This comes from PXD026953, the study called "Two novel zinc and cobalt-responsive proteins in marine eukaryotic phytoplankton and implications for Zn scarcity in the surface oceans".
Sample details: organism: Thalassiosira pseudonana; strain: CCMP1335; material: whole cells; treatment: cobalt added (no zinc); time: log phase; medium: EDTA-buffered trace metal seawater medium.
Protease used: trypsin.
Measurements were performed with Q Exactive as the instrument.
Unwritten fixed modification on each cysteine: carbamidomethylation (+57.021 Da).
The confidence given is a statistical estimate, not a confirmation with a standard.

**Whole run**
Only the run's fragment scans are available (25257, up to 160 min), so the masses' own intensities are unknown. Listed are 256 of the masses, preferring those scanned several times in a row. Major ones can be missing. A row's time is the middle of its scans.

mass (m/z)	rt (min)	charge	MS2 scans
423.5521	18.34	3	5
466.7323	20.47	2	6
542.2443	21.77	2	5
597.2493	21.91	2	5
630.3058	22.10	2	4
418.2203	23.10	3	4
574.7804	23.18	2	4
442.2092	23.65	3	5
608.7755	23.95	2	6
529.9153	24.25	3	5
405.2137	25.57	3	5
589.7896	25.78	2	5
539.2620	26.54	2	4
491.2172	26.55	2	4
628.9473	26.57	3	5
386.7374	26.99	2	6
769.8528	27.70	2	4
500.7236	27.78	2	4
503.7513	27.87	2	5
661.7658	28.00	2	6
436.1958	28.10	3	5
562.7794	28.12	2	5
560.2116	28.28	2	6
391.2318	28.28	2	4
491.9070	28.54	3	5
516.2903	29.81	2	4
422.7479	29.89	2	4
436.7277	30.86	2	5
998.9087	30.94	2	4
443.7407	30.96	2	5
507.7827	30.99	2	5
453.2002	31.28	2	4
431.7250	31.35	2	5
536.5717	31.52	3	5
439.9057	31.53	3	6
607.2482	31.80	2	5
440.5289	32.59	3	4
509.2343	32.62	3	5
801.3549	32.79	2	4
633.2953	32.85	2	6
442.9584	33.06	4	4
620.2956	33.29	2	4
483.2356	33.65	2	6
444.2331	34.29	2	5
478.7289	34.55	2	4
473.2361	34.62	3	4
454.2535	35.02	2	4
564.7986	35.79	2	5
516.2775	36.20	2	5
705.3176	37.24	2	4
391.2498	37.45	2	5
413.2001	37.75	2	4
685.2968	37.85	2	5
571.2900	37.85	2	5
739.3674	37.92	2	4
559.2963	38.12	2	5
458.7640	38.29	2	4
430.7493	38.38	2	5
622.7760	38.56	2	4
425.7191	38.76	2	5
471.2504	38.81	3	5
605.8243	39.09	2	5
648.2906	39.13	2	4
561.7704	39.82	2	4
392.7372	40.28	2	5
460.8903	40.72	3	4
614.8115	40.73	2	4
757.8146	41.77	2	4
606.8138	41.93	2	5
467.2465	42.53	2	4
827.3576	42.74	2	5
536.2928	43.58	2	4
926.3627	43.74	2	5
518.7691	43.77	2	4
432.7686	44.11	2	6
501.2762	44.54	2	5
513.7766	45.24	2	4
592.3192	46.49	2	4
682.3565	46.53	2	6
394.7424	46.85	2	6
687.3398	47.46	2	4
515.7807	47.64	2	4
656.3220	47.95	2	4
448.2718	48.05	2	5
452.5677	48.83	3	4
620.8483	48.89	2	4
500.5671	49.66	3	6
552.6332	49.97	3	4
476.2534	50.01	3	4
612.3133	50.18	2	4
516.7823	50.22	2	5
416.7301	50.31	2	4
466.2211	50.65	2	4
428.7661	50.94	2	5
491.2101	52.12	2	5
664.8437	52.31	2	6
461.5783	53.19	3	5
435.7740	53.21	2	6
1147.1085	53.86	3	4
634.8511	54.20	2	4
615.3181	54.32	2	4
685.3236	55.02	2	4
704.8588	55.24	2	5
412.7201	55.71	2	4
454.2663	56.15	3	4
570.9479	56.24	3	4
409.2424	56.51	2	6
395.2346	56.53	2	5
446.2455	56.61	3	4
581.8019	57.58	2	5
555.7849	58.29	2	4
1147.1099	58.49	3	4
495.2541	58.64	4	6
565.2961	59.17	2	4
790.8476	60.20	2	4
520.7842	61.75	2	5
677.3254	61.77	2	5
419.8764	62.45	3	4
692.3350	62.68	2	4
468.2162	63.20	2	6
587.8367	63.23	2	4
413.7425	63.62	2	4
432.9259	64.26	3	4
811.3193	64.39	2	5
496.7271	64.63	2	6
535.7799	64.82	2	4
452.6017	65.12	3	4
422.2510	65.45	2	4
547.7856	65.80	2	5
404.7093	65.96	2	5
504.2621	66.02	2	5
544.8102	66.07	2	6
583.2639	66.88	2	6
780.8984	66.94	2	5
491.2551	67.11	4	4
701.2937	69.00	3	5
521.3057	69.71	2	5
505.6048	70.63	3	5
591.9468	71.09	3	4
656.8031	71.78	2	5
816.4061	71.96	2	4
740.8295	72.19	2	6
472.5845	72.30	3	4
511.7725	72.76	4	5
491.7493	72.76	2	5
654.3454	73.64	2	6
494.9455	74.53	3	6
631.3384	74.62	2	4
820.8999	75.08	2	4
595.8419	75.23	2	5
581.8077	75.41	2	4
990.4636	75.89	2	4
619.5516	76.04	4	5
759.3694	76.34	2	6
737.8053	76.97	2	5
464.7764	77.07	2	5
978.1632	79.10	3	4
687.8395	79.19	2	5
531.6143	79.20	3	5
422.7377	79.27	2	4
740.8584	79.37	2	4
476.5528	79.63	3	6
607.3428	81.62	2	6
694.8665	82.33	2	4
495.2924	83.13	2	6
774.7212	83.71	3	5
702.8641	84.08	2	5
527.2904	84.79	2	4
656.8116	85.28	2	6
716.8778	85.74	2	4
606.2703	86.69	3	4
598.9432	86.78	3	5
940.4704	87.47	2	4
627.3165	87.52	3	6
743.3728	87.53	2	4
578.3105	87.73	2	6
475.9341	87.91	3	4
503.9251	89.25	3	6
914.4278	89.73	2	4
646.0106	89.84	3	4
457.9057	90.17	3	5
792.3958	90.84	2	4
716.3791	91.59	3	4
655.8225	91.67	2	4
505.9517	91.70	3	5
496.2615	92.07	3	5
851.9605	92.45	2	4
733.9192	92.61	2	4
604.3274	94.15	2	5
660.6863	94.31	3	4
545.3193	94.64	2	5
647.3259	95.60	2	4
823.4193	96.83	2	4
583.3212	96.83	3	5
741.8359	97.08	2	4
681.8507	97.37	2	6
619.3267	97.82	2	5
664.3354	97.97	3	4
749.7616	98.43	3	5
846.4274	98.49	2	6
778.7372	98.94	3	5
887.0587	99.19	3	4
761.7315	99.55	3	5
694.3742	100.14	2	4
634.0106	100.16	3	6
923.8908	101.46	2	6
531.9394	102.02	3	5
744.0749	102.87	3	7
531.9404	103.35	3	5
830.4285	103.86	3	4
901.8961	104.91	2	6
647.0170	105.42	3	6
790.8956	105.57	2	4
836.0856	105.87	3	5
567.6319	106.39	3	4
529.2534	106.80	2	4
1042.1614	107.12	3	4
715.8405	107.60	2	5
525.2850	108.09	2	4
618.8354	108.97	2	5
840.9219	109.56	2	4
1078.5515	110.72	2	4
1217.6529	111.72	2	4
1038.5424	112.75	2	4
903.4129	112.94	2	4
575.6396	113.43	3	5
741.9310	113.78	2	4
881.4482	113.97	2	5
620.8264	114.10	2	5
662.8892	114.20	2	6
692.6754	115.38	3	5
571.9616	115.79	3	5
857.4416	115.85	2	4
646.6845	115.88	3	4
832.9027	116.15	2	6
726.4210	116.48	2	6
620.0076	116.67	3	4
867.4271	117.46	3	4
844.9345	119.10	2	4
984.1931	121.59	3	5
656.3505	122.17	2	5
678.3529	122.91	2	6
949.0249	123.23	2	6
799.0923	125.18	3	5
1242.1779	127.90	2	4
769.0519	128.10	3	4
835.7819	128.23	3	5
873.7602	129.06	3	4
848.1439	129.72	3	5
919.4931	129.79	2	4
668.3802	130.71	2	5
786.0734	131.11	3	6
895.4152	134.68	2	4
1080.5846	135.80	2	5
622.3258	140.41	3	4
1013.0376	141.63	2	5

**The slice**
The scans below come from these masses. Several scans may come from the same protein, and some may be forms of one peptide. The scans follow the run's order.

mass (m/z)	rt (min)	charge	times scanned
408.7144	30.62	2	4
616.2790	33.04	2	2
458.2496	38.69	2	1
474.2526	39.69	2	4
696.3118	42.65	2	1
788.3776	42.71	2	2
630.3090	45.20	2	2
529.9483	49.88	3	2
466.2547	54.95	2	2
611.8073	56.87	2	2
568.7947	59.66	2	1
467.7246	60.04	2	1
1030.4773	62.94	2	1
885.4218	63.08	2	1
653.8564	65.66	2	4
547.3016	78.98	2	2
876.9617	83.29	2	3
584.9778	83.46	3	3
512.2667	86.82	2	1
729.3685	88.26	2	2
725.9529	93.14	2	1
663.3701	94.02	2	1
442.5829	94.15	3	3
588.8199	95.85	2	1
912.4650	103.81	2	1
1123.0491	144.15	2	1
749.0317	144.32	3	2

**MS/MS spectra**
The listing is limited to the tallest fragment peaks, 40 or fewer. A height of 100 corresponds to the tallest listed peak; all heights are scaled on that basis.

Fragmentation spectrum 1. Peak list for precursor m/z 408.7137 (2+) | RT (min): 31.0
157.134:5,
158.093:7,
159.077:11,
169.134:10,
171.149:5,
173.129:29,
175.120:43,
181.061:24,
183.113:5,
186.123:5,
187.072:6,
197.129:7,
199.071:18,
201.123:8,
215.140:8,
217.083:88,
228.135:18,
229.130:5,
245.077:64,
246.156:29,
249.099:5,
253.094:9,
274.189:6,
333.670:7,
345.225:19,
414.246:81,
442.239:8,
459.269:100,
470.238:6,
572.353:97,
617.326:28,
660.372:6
Leading candidate: DEINVAR (very high)
Labelled peaks:
158.093 y1-NH3
175.120 y1
217.083 a2
228.135 int(IN)
229.130 y2-NH3
245.077 b2
246.156 y2
345.225 y3
442.239 y4-NH3
459.269 y4
572.353 y5

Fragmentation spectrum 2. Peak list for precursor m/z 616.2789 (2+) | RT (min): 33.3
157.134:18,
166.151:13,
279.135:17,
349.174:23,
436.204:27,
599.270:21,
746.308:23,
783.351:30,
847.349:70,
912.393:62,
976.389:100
Leading candidate: AAIETM[Oxidation]YSSDK (very high)
Labelled peaks:
349.174 y3
436.204 y4
599.270 y5
746.308 y6
783.351 y7-CH4SO
847.349 y7
912.393 y8-CH4SO
976.389 y8

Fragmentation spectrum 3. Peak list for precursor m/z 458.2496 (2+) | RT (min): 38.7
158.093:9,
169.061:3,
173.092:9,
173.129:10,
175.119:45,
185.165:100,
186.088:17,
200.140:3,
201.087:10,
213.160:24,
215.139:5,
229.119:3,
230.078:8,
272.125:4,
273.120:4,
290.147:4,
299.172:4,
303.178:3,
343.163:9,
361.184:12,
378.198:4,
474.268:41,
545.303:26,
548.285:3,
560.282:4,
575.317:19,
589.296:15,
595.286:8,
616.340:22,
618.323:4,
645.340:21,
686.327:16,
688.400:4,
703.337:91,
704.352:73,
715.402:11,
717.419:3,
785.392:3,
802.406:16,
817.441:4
Leading candidate: LVNDLADR (very high)
Labelled peaks:
158.093 y1-NH3
175.119 y1
185.165 a2
213.160 b2
229.119 int(DL)
230.078 int(ND)
273.120 y2-NH3
290.147 y2
343.163 int(NDL)
361.184 y3
474.268 y4
589.296 y5
703.337 y6
802.406 y7

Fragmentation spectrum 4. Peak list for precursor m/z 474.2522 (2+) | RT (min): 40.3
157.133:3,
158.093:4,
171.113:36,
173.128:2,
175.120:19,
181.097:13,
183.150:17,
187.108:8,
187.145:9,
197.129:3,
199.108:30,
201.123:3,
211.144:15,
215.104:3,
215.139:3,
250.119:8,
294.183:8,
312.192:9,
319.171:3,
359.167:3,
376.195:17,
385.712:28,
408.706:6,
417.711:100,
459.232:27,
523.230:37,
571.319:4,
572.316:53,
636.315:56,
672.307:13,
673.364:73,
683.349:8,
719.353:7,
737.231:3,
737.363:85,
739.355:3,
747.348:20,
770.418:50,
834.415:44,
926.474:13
Leading candidate: IPTLM[Oxidation]NSR (very high)
Labelled peaks:
158.093 y1-NH3
171.113 int(PT-CO)
175.120 y1
181.097 int(PT-H2O)
183.150 a2
187.145 int(TL-CO)
197.129 int(TL-H2O)
199.108 int(PT)
211.144 b2
215.139 int(TL)
294.183 b3-H2O
312.192 b3
359.167 y3-NH3
376.195 y3
385.712 y7-CH4SO(2+)
408.706 y7-H2O(2+)
417.711 y7(2+)
459.232 y4-CH4SO
523.230 y4
572.316 b5
636.315 y5
673.364 y6-CH4SO
719.353 y6-H2O
737.363 y6
770.418 y7-CH4SO
834.415 y7

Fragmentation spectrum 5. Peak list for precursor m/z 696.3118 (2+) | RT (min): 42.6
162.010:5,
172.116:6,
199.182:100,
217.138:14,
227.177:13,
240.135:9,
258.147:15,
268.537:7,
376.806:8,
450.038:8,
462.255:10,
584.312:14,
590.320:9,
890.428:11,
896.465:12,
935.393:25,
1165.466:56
Leading candidate: LLDDDDDGASVEK (high)
Labelled peaks:
199.182 a2
227.177 b2
258.147 y2-H2O
462.255 y4
590.320 y6
935.393 y9
1165.466 y11

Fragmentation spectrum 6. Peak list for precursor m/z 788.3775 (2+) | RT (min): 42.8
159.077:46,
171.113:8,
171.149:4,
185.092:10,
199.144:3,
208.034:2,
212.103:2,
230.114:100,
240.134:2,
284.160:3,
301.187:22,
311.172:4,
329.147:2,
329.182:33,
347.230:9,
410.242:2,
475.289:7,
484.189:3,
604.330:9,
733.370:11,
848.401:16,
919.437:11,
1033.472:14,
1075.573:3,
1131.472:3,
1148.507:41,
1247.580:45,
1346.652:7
Leading candidate: SAAVVDNADEEQSLK (very high)
Labelled peaks:
159.077 b2
171.113 int(AV)
171.149 int(VV-CO)
199.144 int(VV)
212.103 b3-H2O
230.114 b3
301.187 a4
311.172 b4-H2O
329.147 int(VDN)
329.182 b4
347.230 y3
410.242 b5-H2O
475.289 y4
604.330 y5
733.370 y6
848.401 y7
919.437 y8
1033.472 y9
1131.472 y10-NH3
1148.507 y10
1247.580 y11
1346.652 y12

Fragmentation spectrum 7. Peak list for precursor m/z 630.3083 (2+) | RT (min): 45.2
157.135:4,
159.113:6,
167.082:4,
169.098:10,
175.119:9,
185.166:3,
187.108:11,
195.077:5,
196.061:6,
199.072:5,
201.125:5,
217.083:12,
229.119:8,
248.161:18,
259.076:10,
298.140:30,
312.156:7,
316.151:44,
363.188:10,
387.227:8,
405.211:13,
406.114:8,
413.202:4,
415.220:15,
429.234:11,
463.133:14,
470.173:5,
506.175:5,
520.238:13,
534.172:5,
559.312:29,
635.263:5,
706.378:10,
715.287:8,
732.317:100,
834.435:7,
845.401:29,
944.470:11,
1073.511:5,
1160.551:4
Leading candidate: VSEVIPDDTER (very high)
Labelled peaks:
159.113 a2
169.098 b2-H2O
175.119 y1
187.108 b2
199.072 int(SE-H2O)
201.125 int(EV-CO)
217.083 int(SE)
229.119 int(EV)
298.140 b3-H2O
316.151 b3
387.227 a4
405.211 y3
415.220 b4
429.234 int(SEVI)
520.238 y4
635.263 y5
715.287 y6-NH3
732.317 y6
845.401 y7
944.470 y8
1073.511 y9
1160.551 y10

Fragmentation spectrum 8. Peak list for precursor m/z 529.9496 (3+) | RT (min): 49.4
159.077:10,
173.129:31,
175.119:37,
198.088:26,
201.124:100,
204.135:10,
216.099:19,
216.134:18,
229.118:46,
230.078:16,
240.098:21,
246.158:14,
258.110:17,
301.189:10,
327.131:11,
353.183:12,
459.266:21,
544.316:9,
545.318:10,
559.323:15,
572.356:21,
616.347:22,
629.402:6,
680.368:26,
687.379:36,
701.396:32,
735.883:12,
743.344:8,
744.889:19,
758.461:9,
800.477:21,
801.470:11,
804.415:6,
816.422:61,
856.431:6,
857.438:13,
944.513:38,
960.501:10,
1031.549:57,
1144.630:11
Compared with scan 1, the neutral mass is about 771.41 Da heavier. The peaks in common include that scan's y1, y2, y4 and y5.
Leading candidate: VEGSALSKDEINVAR (very high)
Labelled peaks:
159.077 int(SA)
175.119 y1
198.088 int(GSA-H2O)
201.124 a2
216.099 int(GSA)
216.134 int(SK)
229.118 b2
246.158 y2
459.266 y4
572.356 y5
680.368 y13(2+)
701.396 y6
735.883 y14-H2O(2+)
744.889 y14(2+)
816.422 y7
944.513 y8
1031.549 y9
1144.630 y10

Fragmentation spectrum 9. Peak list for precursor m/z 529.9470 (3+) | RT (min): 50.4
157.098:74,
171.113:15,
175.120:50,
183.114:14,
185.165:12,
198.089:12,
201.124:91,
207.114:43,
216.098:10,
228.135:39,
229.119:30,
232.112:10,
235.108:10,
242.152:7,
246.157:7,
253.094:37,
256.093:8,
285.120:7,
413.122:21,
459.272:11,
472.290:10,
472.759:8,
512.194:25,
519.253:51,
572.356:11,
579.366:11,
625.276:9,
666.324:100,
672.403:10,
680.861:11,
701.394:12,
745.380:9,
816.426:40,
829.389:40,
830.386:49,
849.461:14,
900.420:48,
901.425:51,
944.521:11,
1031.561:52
Same precursor as scan 8. Shared peaks include scan 8's y1, y2, y4, y5, y6, y7, y8 and y9.
Leading candidate: VEGSALSKDEINVAR (very high)
Labelled peaks:
175.120 y1
198.089 int(GSA-H2O)
201.124 a2
216.098 int(GSA)
229.119 b2
246.157 y2
459.272 y4
472.759 y8(2+)
572.356 y5
701.394 y6
816.426 y7
944.521 y8
1031.561 y9

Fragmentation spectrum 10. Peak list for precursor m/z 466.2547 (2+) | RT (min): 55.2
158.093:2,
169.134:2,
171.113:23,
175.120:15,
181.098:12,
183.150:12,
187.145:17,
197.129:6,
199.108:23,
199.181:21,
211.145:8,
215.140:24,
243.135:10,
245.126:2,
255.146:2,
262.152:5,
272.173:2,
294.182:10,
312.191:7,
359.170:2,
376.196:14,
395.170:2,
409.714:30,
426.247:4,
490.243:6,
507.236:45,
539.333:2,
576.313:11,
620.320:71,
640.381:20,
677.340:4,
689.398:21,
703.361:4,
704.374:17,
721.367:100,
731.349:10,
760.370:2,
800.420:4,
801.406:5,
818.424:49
Against scan 4, the neutral mass is about 16.00 Da lighter. Shared peaks include that scan's b2, b3, y1 and y3. Moved by the same mass, divided by the ion's charge: that scan's y4 to 507.236, y5 to 620.320, y6 to 721.367, y7 to 818.424, y7(2+) to 409.714.
Leading candidate: IPTLMNSR (very high)
Labelled peaks:
158.093 y1-NH3
171.113 int(PT-CO)
175.120 y1
181.098 int(PT-H2O)
183.150 a2
187.145 int(TL-CO)
197.129 int(TL-H2O)
199.108 int(PT)
211.145 b2
215.140 int(TL)
245.126 y2-NH3
262.152 y2
294.182 b3-H2O
312.191 b3
359.170 y3-NH3
376.196 y3
409.714 y7(2+)
507.236 y4
620.320 y5
703.361 y6-H2O
721.367 y6
818.424 y7

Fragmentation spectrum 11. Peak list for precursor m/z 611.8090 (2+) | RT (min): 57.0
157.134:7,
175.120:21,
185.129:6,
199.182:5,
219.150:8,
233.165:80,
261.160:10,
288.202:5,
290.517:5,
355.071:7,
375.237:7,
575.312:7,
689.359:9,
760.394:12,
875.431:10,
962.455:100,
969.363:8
Leading candidate: FLSDANAELSR (very high)
Labelled peaks:
175.120 y1
233.165 a2
261.160 b2
375.237 y3
575.312 y5
689.359 y6
760.394 y7
875.431 y8
962.455 y9

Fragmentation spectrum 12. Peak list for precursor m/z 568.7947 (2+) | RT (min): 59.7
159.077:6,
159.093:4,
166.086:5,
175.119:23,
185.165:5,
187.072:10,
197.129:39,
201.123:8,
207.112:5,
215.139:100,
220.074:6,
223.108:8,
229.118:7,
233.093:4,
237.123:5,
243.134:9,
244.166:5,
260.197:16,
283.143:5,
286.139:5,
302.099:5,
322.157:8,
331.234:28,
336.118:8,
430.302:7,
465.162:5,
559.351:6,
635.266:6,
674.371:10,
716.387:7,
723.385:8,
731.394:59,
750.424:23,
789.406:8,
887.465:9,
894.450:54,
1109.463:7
Leading candidate: EIYGDEVALK (very high)
Labelled peaks:
201.123 int(EV-CO)
215.139 a2
229.118 int(EV)
243.134 b2
260.197 y2
302.099 int(GDE)
331.234 y3
336.118 int(YGD)
430.302 y4
465.162 int(YGDE)
674.371 y6
731.394 y7
894.450 y8

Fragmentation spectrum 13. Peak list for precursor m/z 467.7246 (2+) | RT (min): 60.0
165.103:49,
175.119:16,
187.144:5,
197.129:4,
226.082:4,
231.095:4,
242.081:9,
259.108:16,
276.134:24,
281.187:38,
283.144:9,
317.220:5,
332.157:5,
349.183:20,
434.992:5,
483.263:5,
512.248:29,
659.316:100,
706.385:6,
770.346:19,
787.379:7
Leading candidate: FQFYSSR (very high)
Labelled peaks:
175.119 y1
259.108 b2-NH3
276.134 b2
332.157 y3-NH3
349.183 y3
512.248 y4
659.316 y5
770.346 y6-NH3
787.379 y6

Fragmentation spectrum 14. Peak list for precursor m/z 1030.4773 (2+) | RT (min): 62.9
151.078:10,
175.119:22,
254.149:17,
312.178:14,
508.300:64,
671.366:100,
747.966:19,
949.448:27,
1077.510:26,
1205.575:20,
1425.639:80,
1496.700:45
Leading candidate: LTGYEAGYQQYDYPVHR (very high)
Labelled peaks:
175.119 y1
254.149 b3-H2O
312.178 y2
508.300 y4
671.366 y5
949.448 y7
1077.510 y8
1205.575 y9
1425.639 y11
1496.700 y12

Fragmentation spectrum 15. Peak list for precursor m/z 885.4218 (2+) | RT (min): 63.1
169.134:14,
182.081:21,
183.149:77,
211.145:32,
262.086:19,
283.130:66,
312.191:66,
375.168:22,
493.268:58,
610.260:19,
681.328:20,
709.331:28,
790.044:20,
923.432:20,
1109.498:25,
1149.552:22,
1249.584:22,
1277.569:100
Leading candidate: AEQGSHVVDEGPAPITY (high)
Labelled peaks:
182.081 y1
183.149 int(PI-CO)
211.145 int(PI)
283.130 y2
312.191 int(PIT)
493.268 y4
610.260 b6
709.331 b7
923.432 b9
1109.498 b11
1249.584 a13
1277.569 b13

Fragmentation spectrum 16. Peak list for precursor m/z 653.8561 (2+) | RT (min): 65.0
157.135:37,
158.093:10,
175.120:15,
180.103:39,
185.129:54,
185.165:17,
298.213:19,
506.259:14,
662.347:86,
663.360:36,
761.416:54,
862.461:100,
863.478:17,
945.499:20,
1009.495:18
Leading candidate: ALLM[Oxidation]TVGVETTR (very high)
Labelled peaks:
157.135 a2
158.093 y1-NH3
175.120 y1
185.129 b2
298.213 b3
506.259 y4
662.347 y6
761.416 y7
862.461 y8
945.499 y9-CH4SO
1009.495 y9

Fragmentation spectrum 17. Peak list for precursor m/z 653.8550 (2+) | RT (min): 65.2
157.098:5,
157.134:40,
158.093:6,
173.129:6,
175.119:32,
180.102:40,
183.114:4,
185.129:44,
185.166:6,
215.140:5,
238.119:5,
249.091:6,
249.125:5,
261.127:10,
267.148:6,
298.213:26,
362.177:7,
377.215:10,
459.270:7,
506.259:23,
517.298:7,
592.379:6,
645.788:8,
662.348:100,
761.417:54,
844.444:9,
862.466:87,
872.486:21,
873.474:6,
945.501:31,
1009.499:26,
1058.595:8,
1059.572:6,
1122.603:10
The same precursor as scan 16 and at about the same time. The peaks in common include that scan's b2, b3, y1, y4, y6, y7, y8 and y9.
Leading candidate: ALLM[Oxidation]TVGVETTR (very high)
Labelled peaks:
157.098 int(VG)
157.134 a2
158.093 y1-NH3
175.119 y1
185.129 b2
249.091 int(M[Oxidation]T)
261.127 int(LM[Oxidation])
298.213 b3
362.177 int(LM[Oxidation]T)
377.215 y3
506.259 y4
662.348 y6
761.417 y7
862.466 y8
945.501 y9-CH4SO
1009.499 y9

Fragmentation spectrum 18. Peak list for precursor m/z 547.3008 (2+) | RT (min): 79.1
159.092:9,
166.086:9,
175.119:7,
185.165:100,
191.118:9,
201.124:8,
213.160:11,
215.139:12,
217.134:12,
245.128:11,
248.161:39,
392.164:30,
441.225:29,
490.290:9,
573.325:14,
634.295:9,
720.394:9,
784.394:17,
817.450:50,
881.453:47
Leading candidate: LVPFM[Oxidation]LETK (very high)
Labelled peaks:
185.165 a2
213.160 b2
217.134 int(PF-CO)
245.128 int(PF)
248.161 y2
392.164 int(PFM[Oxidation])
441.225 y7(2+)
490.290 y4
573.325 y5-CH4SO
634.295 int(PFM[Oxidation]LE)
720.394 y6-CH4SO
784.394 y6
817.450 y7-CH4SO
881.453 y7

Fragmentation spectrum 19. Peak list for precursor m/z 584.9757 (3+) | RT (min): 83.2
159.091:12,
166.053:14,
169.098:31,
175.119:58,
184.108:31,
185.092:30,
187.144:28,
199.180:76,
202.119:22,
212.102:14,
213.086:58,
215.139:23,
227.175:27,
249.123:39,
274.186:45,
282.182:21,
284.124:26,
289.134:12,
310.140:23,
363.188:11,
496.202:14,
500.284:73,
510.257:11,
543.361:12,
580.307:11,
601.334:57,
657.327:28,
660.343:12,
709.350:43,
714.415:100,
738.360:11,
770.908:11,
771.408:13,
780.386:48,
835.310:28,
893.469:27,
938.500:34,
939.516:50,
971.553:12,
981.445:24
Leading candidate: LIPDPADM[Oxidation]GIITPEVR (high)
Labelled peaks:
175.119 y1
199.180 a2
202.119 y3(2+)
227.175 b2
274.186 y2
284.124 int(DPA)
310.140 int(PDP)
496.202 int(PDPAD)
500.284 y4
601.334 y5
714.415 y6

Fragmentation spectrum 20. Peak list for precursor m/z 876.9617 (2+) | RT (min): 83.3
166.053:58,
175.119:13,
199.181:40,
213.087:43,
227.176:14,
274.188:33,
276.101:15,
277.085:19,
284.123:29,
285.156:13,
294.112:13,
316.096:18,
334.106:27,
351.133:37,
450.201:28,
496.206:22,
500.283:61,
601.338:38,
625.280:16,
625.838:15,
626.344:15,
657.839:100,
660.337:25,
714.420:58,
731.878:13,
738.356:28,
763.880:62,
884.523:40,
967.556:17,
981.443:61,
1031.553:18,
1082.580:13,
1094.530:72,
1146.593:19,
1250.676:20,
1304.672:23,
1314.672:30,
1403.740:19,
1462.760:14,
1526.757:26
Same neutral mass as scan 19, at another charge and at about the same time. Recurring here: that scan's b2, y1, y2, y4, y5 and y6.
Leading candidate: LIPDPADM[Oxidation]GIITPEVR (very high)
Labelled peaks:
175.119 y1
199.181 a2
213.087 int(PD)
227.176 b2
274.188 y2
284.123 int(DPA)
334.106 int(ADM[Oxidation])
496.206 int(PDPAD)
500.283 y4
601.338 y5
625.838 y12-CH4SO(2+)
626.344 y12-CH4SO(2+) isotope
657.839 y12(2+)
714.420 y6
731.878 y14-CH4SO(2+)
763.880 y14(2+)
884.523 y8
967.556 y9-CH4SO
1031.553 y9
1082.580 y10-CH4SO
1146.593 y10
1250.676 y12-CH4SO
1314.672 y12
1462.760 y14-CH4SO
1526.757 y14

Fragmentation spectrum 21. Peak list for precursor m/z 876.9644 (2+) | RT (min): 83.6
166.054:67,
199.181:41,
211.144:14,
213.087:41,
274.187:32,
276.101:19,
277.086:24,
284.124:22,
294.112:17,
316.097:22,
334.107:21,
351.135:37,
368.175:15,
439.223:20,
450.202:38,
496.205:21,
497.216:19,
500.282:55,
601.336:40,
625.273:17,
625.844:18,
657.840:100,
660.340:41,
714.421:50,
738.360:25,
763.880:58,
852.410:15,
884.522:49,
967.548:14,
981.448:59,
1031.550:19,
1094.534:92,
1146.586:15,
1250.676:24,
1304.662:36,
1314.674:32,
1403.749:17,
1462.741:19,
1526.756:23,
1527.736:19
Same precursor as scan 20 and at about the same time. Shared peaks include scan 20's y6, y8, y9, y10, y12, y12(2+), y14 and y14(2+).
Leading candidate: LIPDPADM[Oxidation]GIITPEVR (very high)
Labelled peaks:
199.181 a2
274.187 y2
284.124 int(DPA)
334.107 int(ADM[Oxidation])
496.205 int(PDPAD)
500.282 y4
601.336 y5
625.844 y12-CH4SO(2+)
657.840 y12(2+)
714.421 y6
763.880 y14(2+)
884.522 y8
1031.550 y9
1146.586 y10
1250.676 y12-CH4SO
1314.674 y12
1526.756 y14

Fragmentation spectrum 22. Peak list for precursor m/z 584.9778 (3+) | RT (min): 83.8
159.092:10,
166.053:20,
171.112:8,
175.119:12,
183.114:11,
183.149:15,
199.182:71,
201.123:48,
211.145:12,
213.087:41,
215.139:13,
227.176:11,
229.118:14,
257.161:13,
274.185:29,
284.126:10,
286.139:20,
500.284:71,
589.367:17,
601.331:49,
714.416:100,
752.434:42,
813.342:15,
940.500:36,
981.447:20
Same neutral mass as scan 21, at another charge and at about the same time. Recurring here: scan 21's y2, y4, y5 and y6.
Leading candidate: LIPDPADM[Oxidation]GIITPEVR (high)
Labelled peaks:
171.112 int(GI)
175.119 y1
183.149 int(IP-CO)
199.182 a2
201.123 int(EV-CO)
211.145 int(IP)
213.087 int(PD)
215.139 int(IT)
227.176 b2
229.118 int(EV)
257.161 y2-NH3
274.185 y2
284.126 int(DPA)
500.284 y4
601.331 y5
714.416 y6

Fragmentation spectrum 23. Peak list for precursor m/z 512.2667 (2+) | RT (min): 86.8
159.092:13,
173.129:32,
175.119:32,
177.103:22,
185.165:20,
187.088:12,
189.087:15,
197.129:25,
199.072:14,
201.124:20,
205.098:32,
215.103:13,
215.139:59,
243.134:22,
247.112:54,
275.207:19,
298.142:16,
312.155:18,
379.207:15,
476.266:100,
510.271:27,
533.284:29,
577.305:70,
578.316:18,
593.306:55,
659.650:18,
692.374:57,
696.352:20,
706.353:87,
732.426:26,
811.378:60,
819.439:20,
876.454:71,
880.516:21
Leading candidate: FGLETPFGR (very high)
Labelled peaks:
175.119 y1
177.103 a2
187.088 b2-H2O
205.098 b2
215.139 int(LE-CO)
243.134 int(LE)
379.207 y3
476.266 y4
577.305 y5
706.353 y6
819.439 y7
876.454 y8

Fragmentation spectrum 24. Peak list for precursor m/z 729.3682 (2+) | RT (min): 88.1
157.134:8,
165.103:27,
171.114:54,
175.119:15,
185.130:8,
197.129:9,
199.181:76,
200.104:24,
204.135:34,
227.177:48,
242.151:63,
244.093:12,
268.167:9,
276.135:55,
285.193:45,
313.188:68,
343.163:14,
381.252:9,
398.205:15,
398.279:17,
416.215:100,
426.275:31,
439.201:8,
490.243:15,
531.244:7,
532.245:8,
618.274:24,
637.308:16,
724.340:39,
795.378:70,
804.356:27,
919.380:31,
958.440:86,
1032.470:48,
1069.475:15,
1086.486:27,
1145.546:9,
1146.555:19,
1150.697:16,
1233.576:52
Leading candidate: IGAAIIDWSDPDGK (very high)
Labelled peaks:
157.134 int(AI-CO)
171.114 b2
185.130 int(AI)
199.181 int(II-CO)
200.104 int(GAA)
204.135 y2
227.177 int(II)
242.151 b3
285.193 a4
313.188 b4
398.205 y4-H2O
398.279 a5
416.215 y4
426.275 b5
531.244 y5
618.274 y6
804.356 y7
919.380 y8
1032.470 y9
1145.546 y10

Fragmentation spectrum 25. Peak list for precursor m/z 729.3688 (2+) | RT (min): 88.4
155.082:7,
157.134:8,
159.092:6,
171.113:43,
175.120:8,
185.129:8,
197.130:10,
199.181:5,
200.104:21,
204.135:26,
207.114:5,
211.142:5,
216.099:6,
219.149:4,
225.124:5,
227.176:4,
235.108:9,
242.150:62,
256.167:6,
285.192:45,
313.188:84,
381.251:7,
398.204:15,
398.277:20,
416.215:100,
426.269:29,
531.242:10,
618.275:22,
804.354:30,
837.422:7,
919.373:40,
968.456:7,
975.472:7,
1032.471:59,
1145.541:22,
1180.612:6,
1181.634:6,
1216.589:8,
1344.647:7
The same precursor as scan 24 and at about the same time. Recurring here: that scan's y2, y4, y5, y6, y7, y8, y9 and y10.
Leading candidate: IGAAIIDWSDPDGK (very high)
Labelled peaks:
157.134 int(AI-CO)
159.092 imm(W)
171.113 b2
185.129 int(AI)
199.181 int(II-CO)
200.104 int(GAA)
204.135 y2
227.176 int(II)
242.150 b3
256.167 int(AAI)
285.192 a4
313.188 b4
398.204 y4-H2O
398.277 a5
416.215 y4
426.269 b5
531.242 y5
618.275 y6
804.354 y7
919.373 y8
1032.471 y9
1145.541 y10
1216.589 y11
1344.647 y13

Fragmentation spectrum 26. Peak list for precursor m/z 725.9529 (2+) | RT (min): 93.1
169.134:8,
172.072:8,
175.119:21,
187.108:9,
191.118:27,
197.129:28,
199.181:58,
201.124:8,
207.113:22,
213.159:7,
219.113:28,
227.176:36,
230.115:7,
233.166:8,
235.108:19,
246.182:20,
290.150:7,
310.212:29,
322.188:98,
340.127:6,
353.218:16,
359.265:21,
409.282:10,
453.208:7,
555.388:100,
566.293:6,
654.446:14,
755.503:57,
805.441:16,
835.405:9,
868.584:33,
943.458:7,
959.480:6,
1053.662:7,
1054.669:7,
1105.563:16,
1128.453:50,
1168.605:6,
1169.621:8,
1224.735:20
Leading candidate: LLGNGQITVPVIVK (very high)
Labelled peaks:
169.134 int(VP-CO)
172.072 int(GN)
197.129 int(VP)
199.181 a2
201.124 int(TV)
213.159 int(VI)
227.176 b2
246.182 y2
310.212 int(PVI)
359.265 y3
409.282 int(VPVI)
555.388 y5
566.293 b6-NH3
755.503 y7
868.584 y8
1053.662 y10
1054.669 y10 isotope
1224.735 y12

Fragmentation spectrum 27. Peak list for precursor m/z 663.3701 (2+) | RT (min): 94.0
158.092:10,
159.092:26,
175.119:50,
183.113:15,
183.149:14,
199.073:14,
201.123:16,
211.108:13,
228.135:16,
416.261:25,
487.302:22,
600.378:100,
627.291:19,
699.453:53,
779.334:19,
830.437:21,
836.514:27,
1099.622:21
Leading candidate: LNFDHVLAGALR (very high)
Labelled peaks:
158.092 y1-NH3
175.119 y1
211.108 b2-NH3
228.135 b2
416.261 y4
487.302 y5
600.378 y6
627.291 b5
699.453 y7
836.514 y8

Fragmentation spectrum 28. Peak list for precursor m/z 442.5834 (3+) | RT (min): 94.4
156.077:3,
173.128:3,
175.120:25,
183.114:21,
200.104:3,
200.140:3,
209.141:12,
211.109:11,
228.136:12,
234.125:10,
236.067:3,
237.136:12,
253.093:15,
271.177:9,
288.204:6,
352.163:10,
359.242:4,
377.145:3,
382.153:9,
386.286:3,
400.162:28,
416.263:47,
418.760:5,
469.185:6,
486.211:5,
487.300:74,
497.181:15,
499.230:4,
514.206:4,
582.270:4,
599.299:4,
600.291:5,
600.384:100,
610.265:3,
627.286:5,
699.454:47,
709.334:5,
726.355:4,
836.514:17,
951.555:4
The same neutral mass as scan 27, in a different charge state and at about the same time. The peaks in common include scan 27's b2, b5, y1, y4, y5, y6, y7 and y8.
Leading candidate: LNFDHVLAGALR (very high)
Labelled peaks:
175.120 y1
200.104 int(AGA)
200.140 a2
209.141 int(HV-CO)
211.109 b2-NH3
228.136 b2
237.136 int(HV)
253.093 int(DH)
271.177 y2-NH3
288.204 y2
352.163 int(DHV)
359.242 y3
377.145 int(NFD)
400.162 int(FDH)
416.263 y4
418.760 y8(2+)
487.300 y5
499.230 int(FDHV)
514.206 int(NFDH)
599.299 a5
600.384 y6
610.265 b5-NH3
627.286 b5
699.454 y7
709.334 b6-NH3
726.355 b6
836.514 y8

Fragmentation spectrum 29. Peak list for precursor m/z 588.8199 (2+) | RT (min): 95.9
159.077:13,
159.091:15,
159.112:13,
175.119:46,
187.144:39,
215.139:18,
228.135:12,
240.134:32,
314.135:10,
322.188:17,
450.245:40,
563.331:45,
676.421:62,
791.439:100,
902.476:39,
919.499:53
Leading candidate: ASVQDLLQFR (very high)
Labelled peaks:
159.077 b2
175.119 y1
228.135 int(VQ)
240.134 b3-H2O
322.188 y2
450.245 y3
563.331 y4
676.421 y5
791.439 y6
902.476 y7-NH3
919.499 y7

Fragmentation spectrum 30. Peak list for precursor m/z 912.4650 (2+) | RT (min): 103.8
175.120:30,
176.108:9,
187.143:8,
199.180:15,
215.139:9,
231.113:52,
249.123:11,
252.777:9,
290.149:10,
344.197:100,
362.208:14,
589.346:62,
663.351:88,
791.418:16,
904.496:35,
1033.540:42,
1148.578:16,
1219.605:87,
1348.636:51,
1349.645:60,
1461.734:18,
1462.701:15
Leading candidate: FTLIEGEELQPYLDR picked at isotope +1 (very high)
Labelled peaks:
175.120 y1
215.139 int(TL)
231.113 b2-H2O
249.123 b2
290.149 y2
344.197 b3-H2O
362.208 b3
663.351 y5
791.418 y6
904.496 y7
1033.540 y8
1219.605 y10
1461.734 y12

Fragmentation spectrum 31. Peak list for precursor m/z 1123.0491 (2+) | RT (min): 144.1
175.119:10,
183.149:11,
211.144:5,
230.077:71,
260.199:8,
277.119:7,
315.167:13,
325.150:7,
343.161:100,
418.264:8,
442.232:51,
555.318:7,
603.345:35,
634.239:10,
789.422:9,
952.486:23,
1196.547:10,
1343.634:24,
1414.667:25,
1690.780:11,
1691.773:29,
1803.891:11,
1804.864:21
Leading candidate: DNLVIFEAFEDYWGGASAIK (very high)
Labelled peaks:
230.077 b2
260.199 y2
277.119 int(FE)
315.167 a3
325.150 b3-H2O
343.161 b3
418.264 y4
442.232 b4
555.318 b5
603.345 y7
789.422 y8
952.486 y9
1196.547 y11
1343.634 y12
1414.667 y13
1690.780 y15
1803.891 y16

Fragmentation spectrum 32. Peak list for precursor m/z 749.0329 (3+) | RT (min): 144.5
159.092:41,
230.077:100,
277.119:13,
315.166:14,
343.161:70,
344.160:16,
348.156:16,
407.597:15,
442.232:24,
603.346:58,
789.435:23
The same neutral mass as scan 31, at another charge and at about the same time. The peaks in common include scan 31's b2, b3, b4 and y7.
Leading candidate: DNLVIFEAFEDYWGGASAIK (high)
Labelled peaks:
159.092 imm(W)
230.077 b2
277.119 int(FE)
315.166 a3
343.161 b3
348.156 int(FEA)
442.232 b4
603.346 y7

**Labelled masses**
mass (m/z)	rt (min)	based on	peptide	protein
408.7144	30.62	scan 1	DEINVAR	Solute-binding protein family 5 domain-containing protein (B8LEL7)
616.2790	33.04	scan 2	AAIETM[Oxidation]YSSDK	DJ-1/PfpI domain-containing protein (B5YN08)
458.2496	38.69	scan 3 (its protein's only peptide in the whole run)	LVNDLADR	PSA1 (rests on one peptide)
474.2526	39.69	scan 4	IPTLM[Oxidation]NSR	Solute-binding protein family 5 domain-containing protein (B8LEL7)
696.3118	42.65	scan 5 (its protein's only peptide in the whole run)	LLDDDDDGASVEK	SUN domain-containing protein (B8CDR2) (rests on one peptide)
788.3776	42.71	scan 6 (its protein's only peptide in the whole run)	SAAVVDNADEEQSLK	Uncharacterized protein (B8CEA8) (rests on one peptide)
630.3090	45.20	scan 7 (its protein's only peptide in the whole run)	VSEVIPDDTER	NTT6 (rests on one peptide)
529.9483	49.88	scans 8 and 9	VEGSALSKDEINVAR	Solute-binding protein family 5 domain-containing protein (B8LEL7)
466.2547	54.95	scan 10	IPTLMNSR	Solute-binding protein family 5 domain-containing protein (B8LEL7)
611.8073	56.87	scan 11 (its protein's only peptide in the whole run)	FLSDANAELSR	Thioredoxin domain-containing protein (B8C6V9) (rests on one peptide)
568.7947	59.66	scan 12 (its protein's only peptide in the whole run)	EIYGDEVALK	Uncharacterized protein (B8BTX4) (rests on one peptide)
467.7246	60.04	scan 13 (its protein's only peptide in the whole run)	FQFYSSR	Nadh-ubiquinone oxidoreductase (B8CDS8) (rests on one peptide)
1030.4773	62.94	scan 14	LTGYEAGYQQYDYPVHR	Solute-binding protein family 5 domain-containing protein (B8LEL7)
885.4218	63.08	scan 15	AEQGSHVVDEGPAPITY	Major facilitator superfamily (MFS) profile domain-containing protein (B8C1V2)
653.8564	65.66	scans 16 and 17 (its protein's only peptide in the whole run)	ALLM[Oxidation]TVGVETTR	Amino acid transporter transmembrane domain-containing protein (B8CGK7) (rests on one peptide)
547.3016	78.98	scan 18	LVPFM[Oxidation]LETK	DJ-1/PfpI domain-containing protein (B5YN08)
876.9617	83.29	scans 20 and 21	LIPDPADM[Oxidation]GIITPEVR	Major facilitator superfamily (MFS) profile domain-containing protein (B8C1V2)
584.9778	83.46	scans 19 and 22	LIPDPADM[Oxidation]GIITPEVR	Major facilitator superfamily (MFS) profile domain-containing protein (B8C1V2)
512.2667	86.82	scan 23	FGLETPFGR	Mechanosensitive ion channel MscS domain-containing protein (B8BSQ0)
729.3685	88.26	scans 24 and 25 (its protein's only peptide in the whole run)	IGAAIIDWSDPDGK	Elongation of fatty acids protein (Q5SE76) (rests on one peptide)
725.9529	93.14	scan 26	LLGNGQITVPVIVK	RL27A
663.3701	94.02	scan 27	LNFDHVLAGALR	Solute-binding protein family 5 domain-containing protein (B8LEL7)
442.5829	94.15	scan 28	LNFDHVLAGALR	Solute-binding protein family 5 domain-containing protein (B8LEL7)
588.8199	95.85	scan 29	ASVQDLLQFR	Mechanosensitive ion channel MscS domain-containing protein (B8BSQ0)
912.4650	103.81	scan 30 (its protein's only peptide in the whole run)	FTLIEGEELQPYLDR picked at isotope +1	PSA1 (rests on one peptide)
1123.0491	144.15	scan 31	DNLVIFEAFEDYWGGASAIK	Solute-binding protein family 5 domain-containing protein (B8LEL7)
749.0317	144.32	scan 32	DNLVIFEAFEDYWGGASAIK	Solute-binding protein family 5 domain-containing protein (B8LEL7)

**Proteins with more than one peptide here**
- Scans 1, 4, 8, 9, 10, 14, 27, 28, 31 and 32: 6 peptides of Solute-binding protein family 5 domain-containing protein (THAPSDRAFT_bd938, B8LEL7, Thalassiosira pseudonana). These scans cover residues 67-81, 173-197, 296-307 and 420-439 of its 624 residues.
- Scans 2 and 18: 2 peptides of DJ-1/PfpI domain-containing protein (THAPS_6979, B5YN08, Thalassiosira pseudonana). These scans cover residues 138-148 and 193-201 of its 247 residues.
- Scans 3 and 30: 2 peptides of Proteasome subunit alpha type (PSA1, B8C5K1, Thalassiosira pseudonana). These scans cover residues 108-115 and 221-235 of its 272 residues.
- Scans 15, 19, 20, 21 and 22: 2 peptides of Major facilitator superfamily (MFS) profile domain-containing protein (THAPSDRAFT_22565, B8C1V2, Thalassiosira pseudonana). These scans cover residues 222-237 and 248-264 of its 478 residues.
- Scans 23 and 29: 2 peptides of Mechanosensitive ion channel MscS domain-containing protein (THAPSDRAFT_20567, B8BSQ0, Thalassiosira pseudonana). These scans cover residues 778-787 and 1037-1045 of its 1185 residues.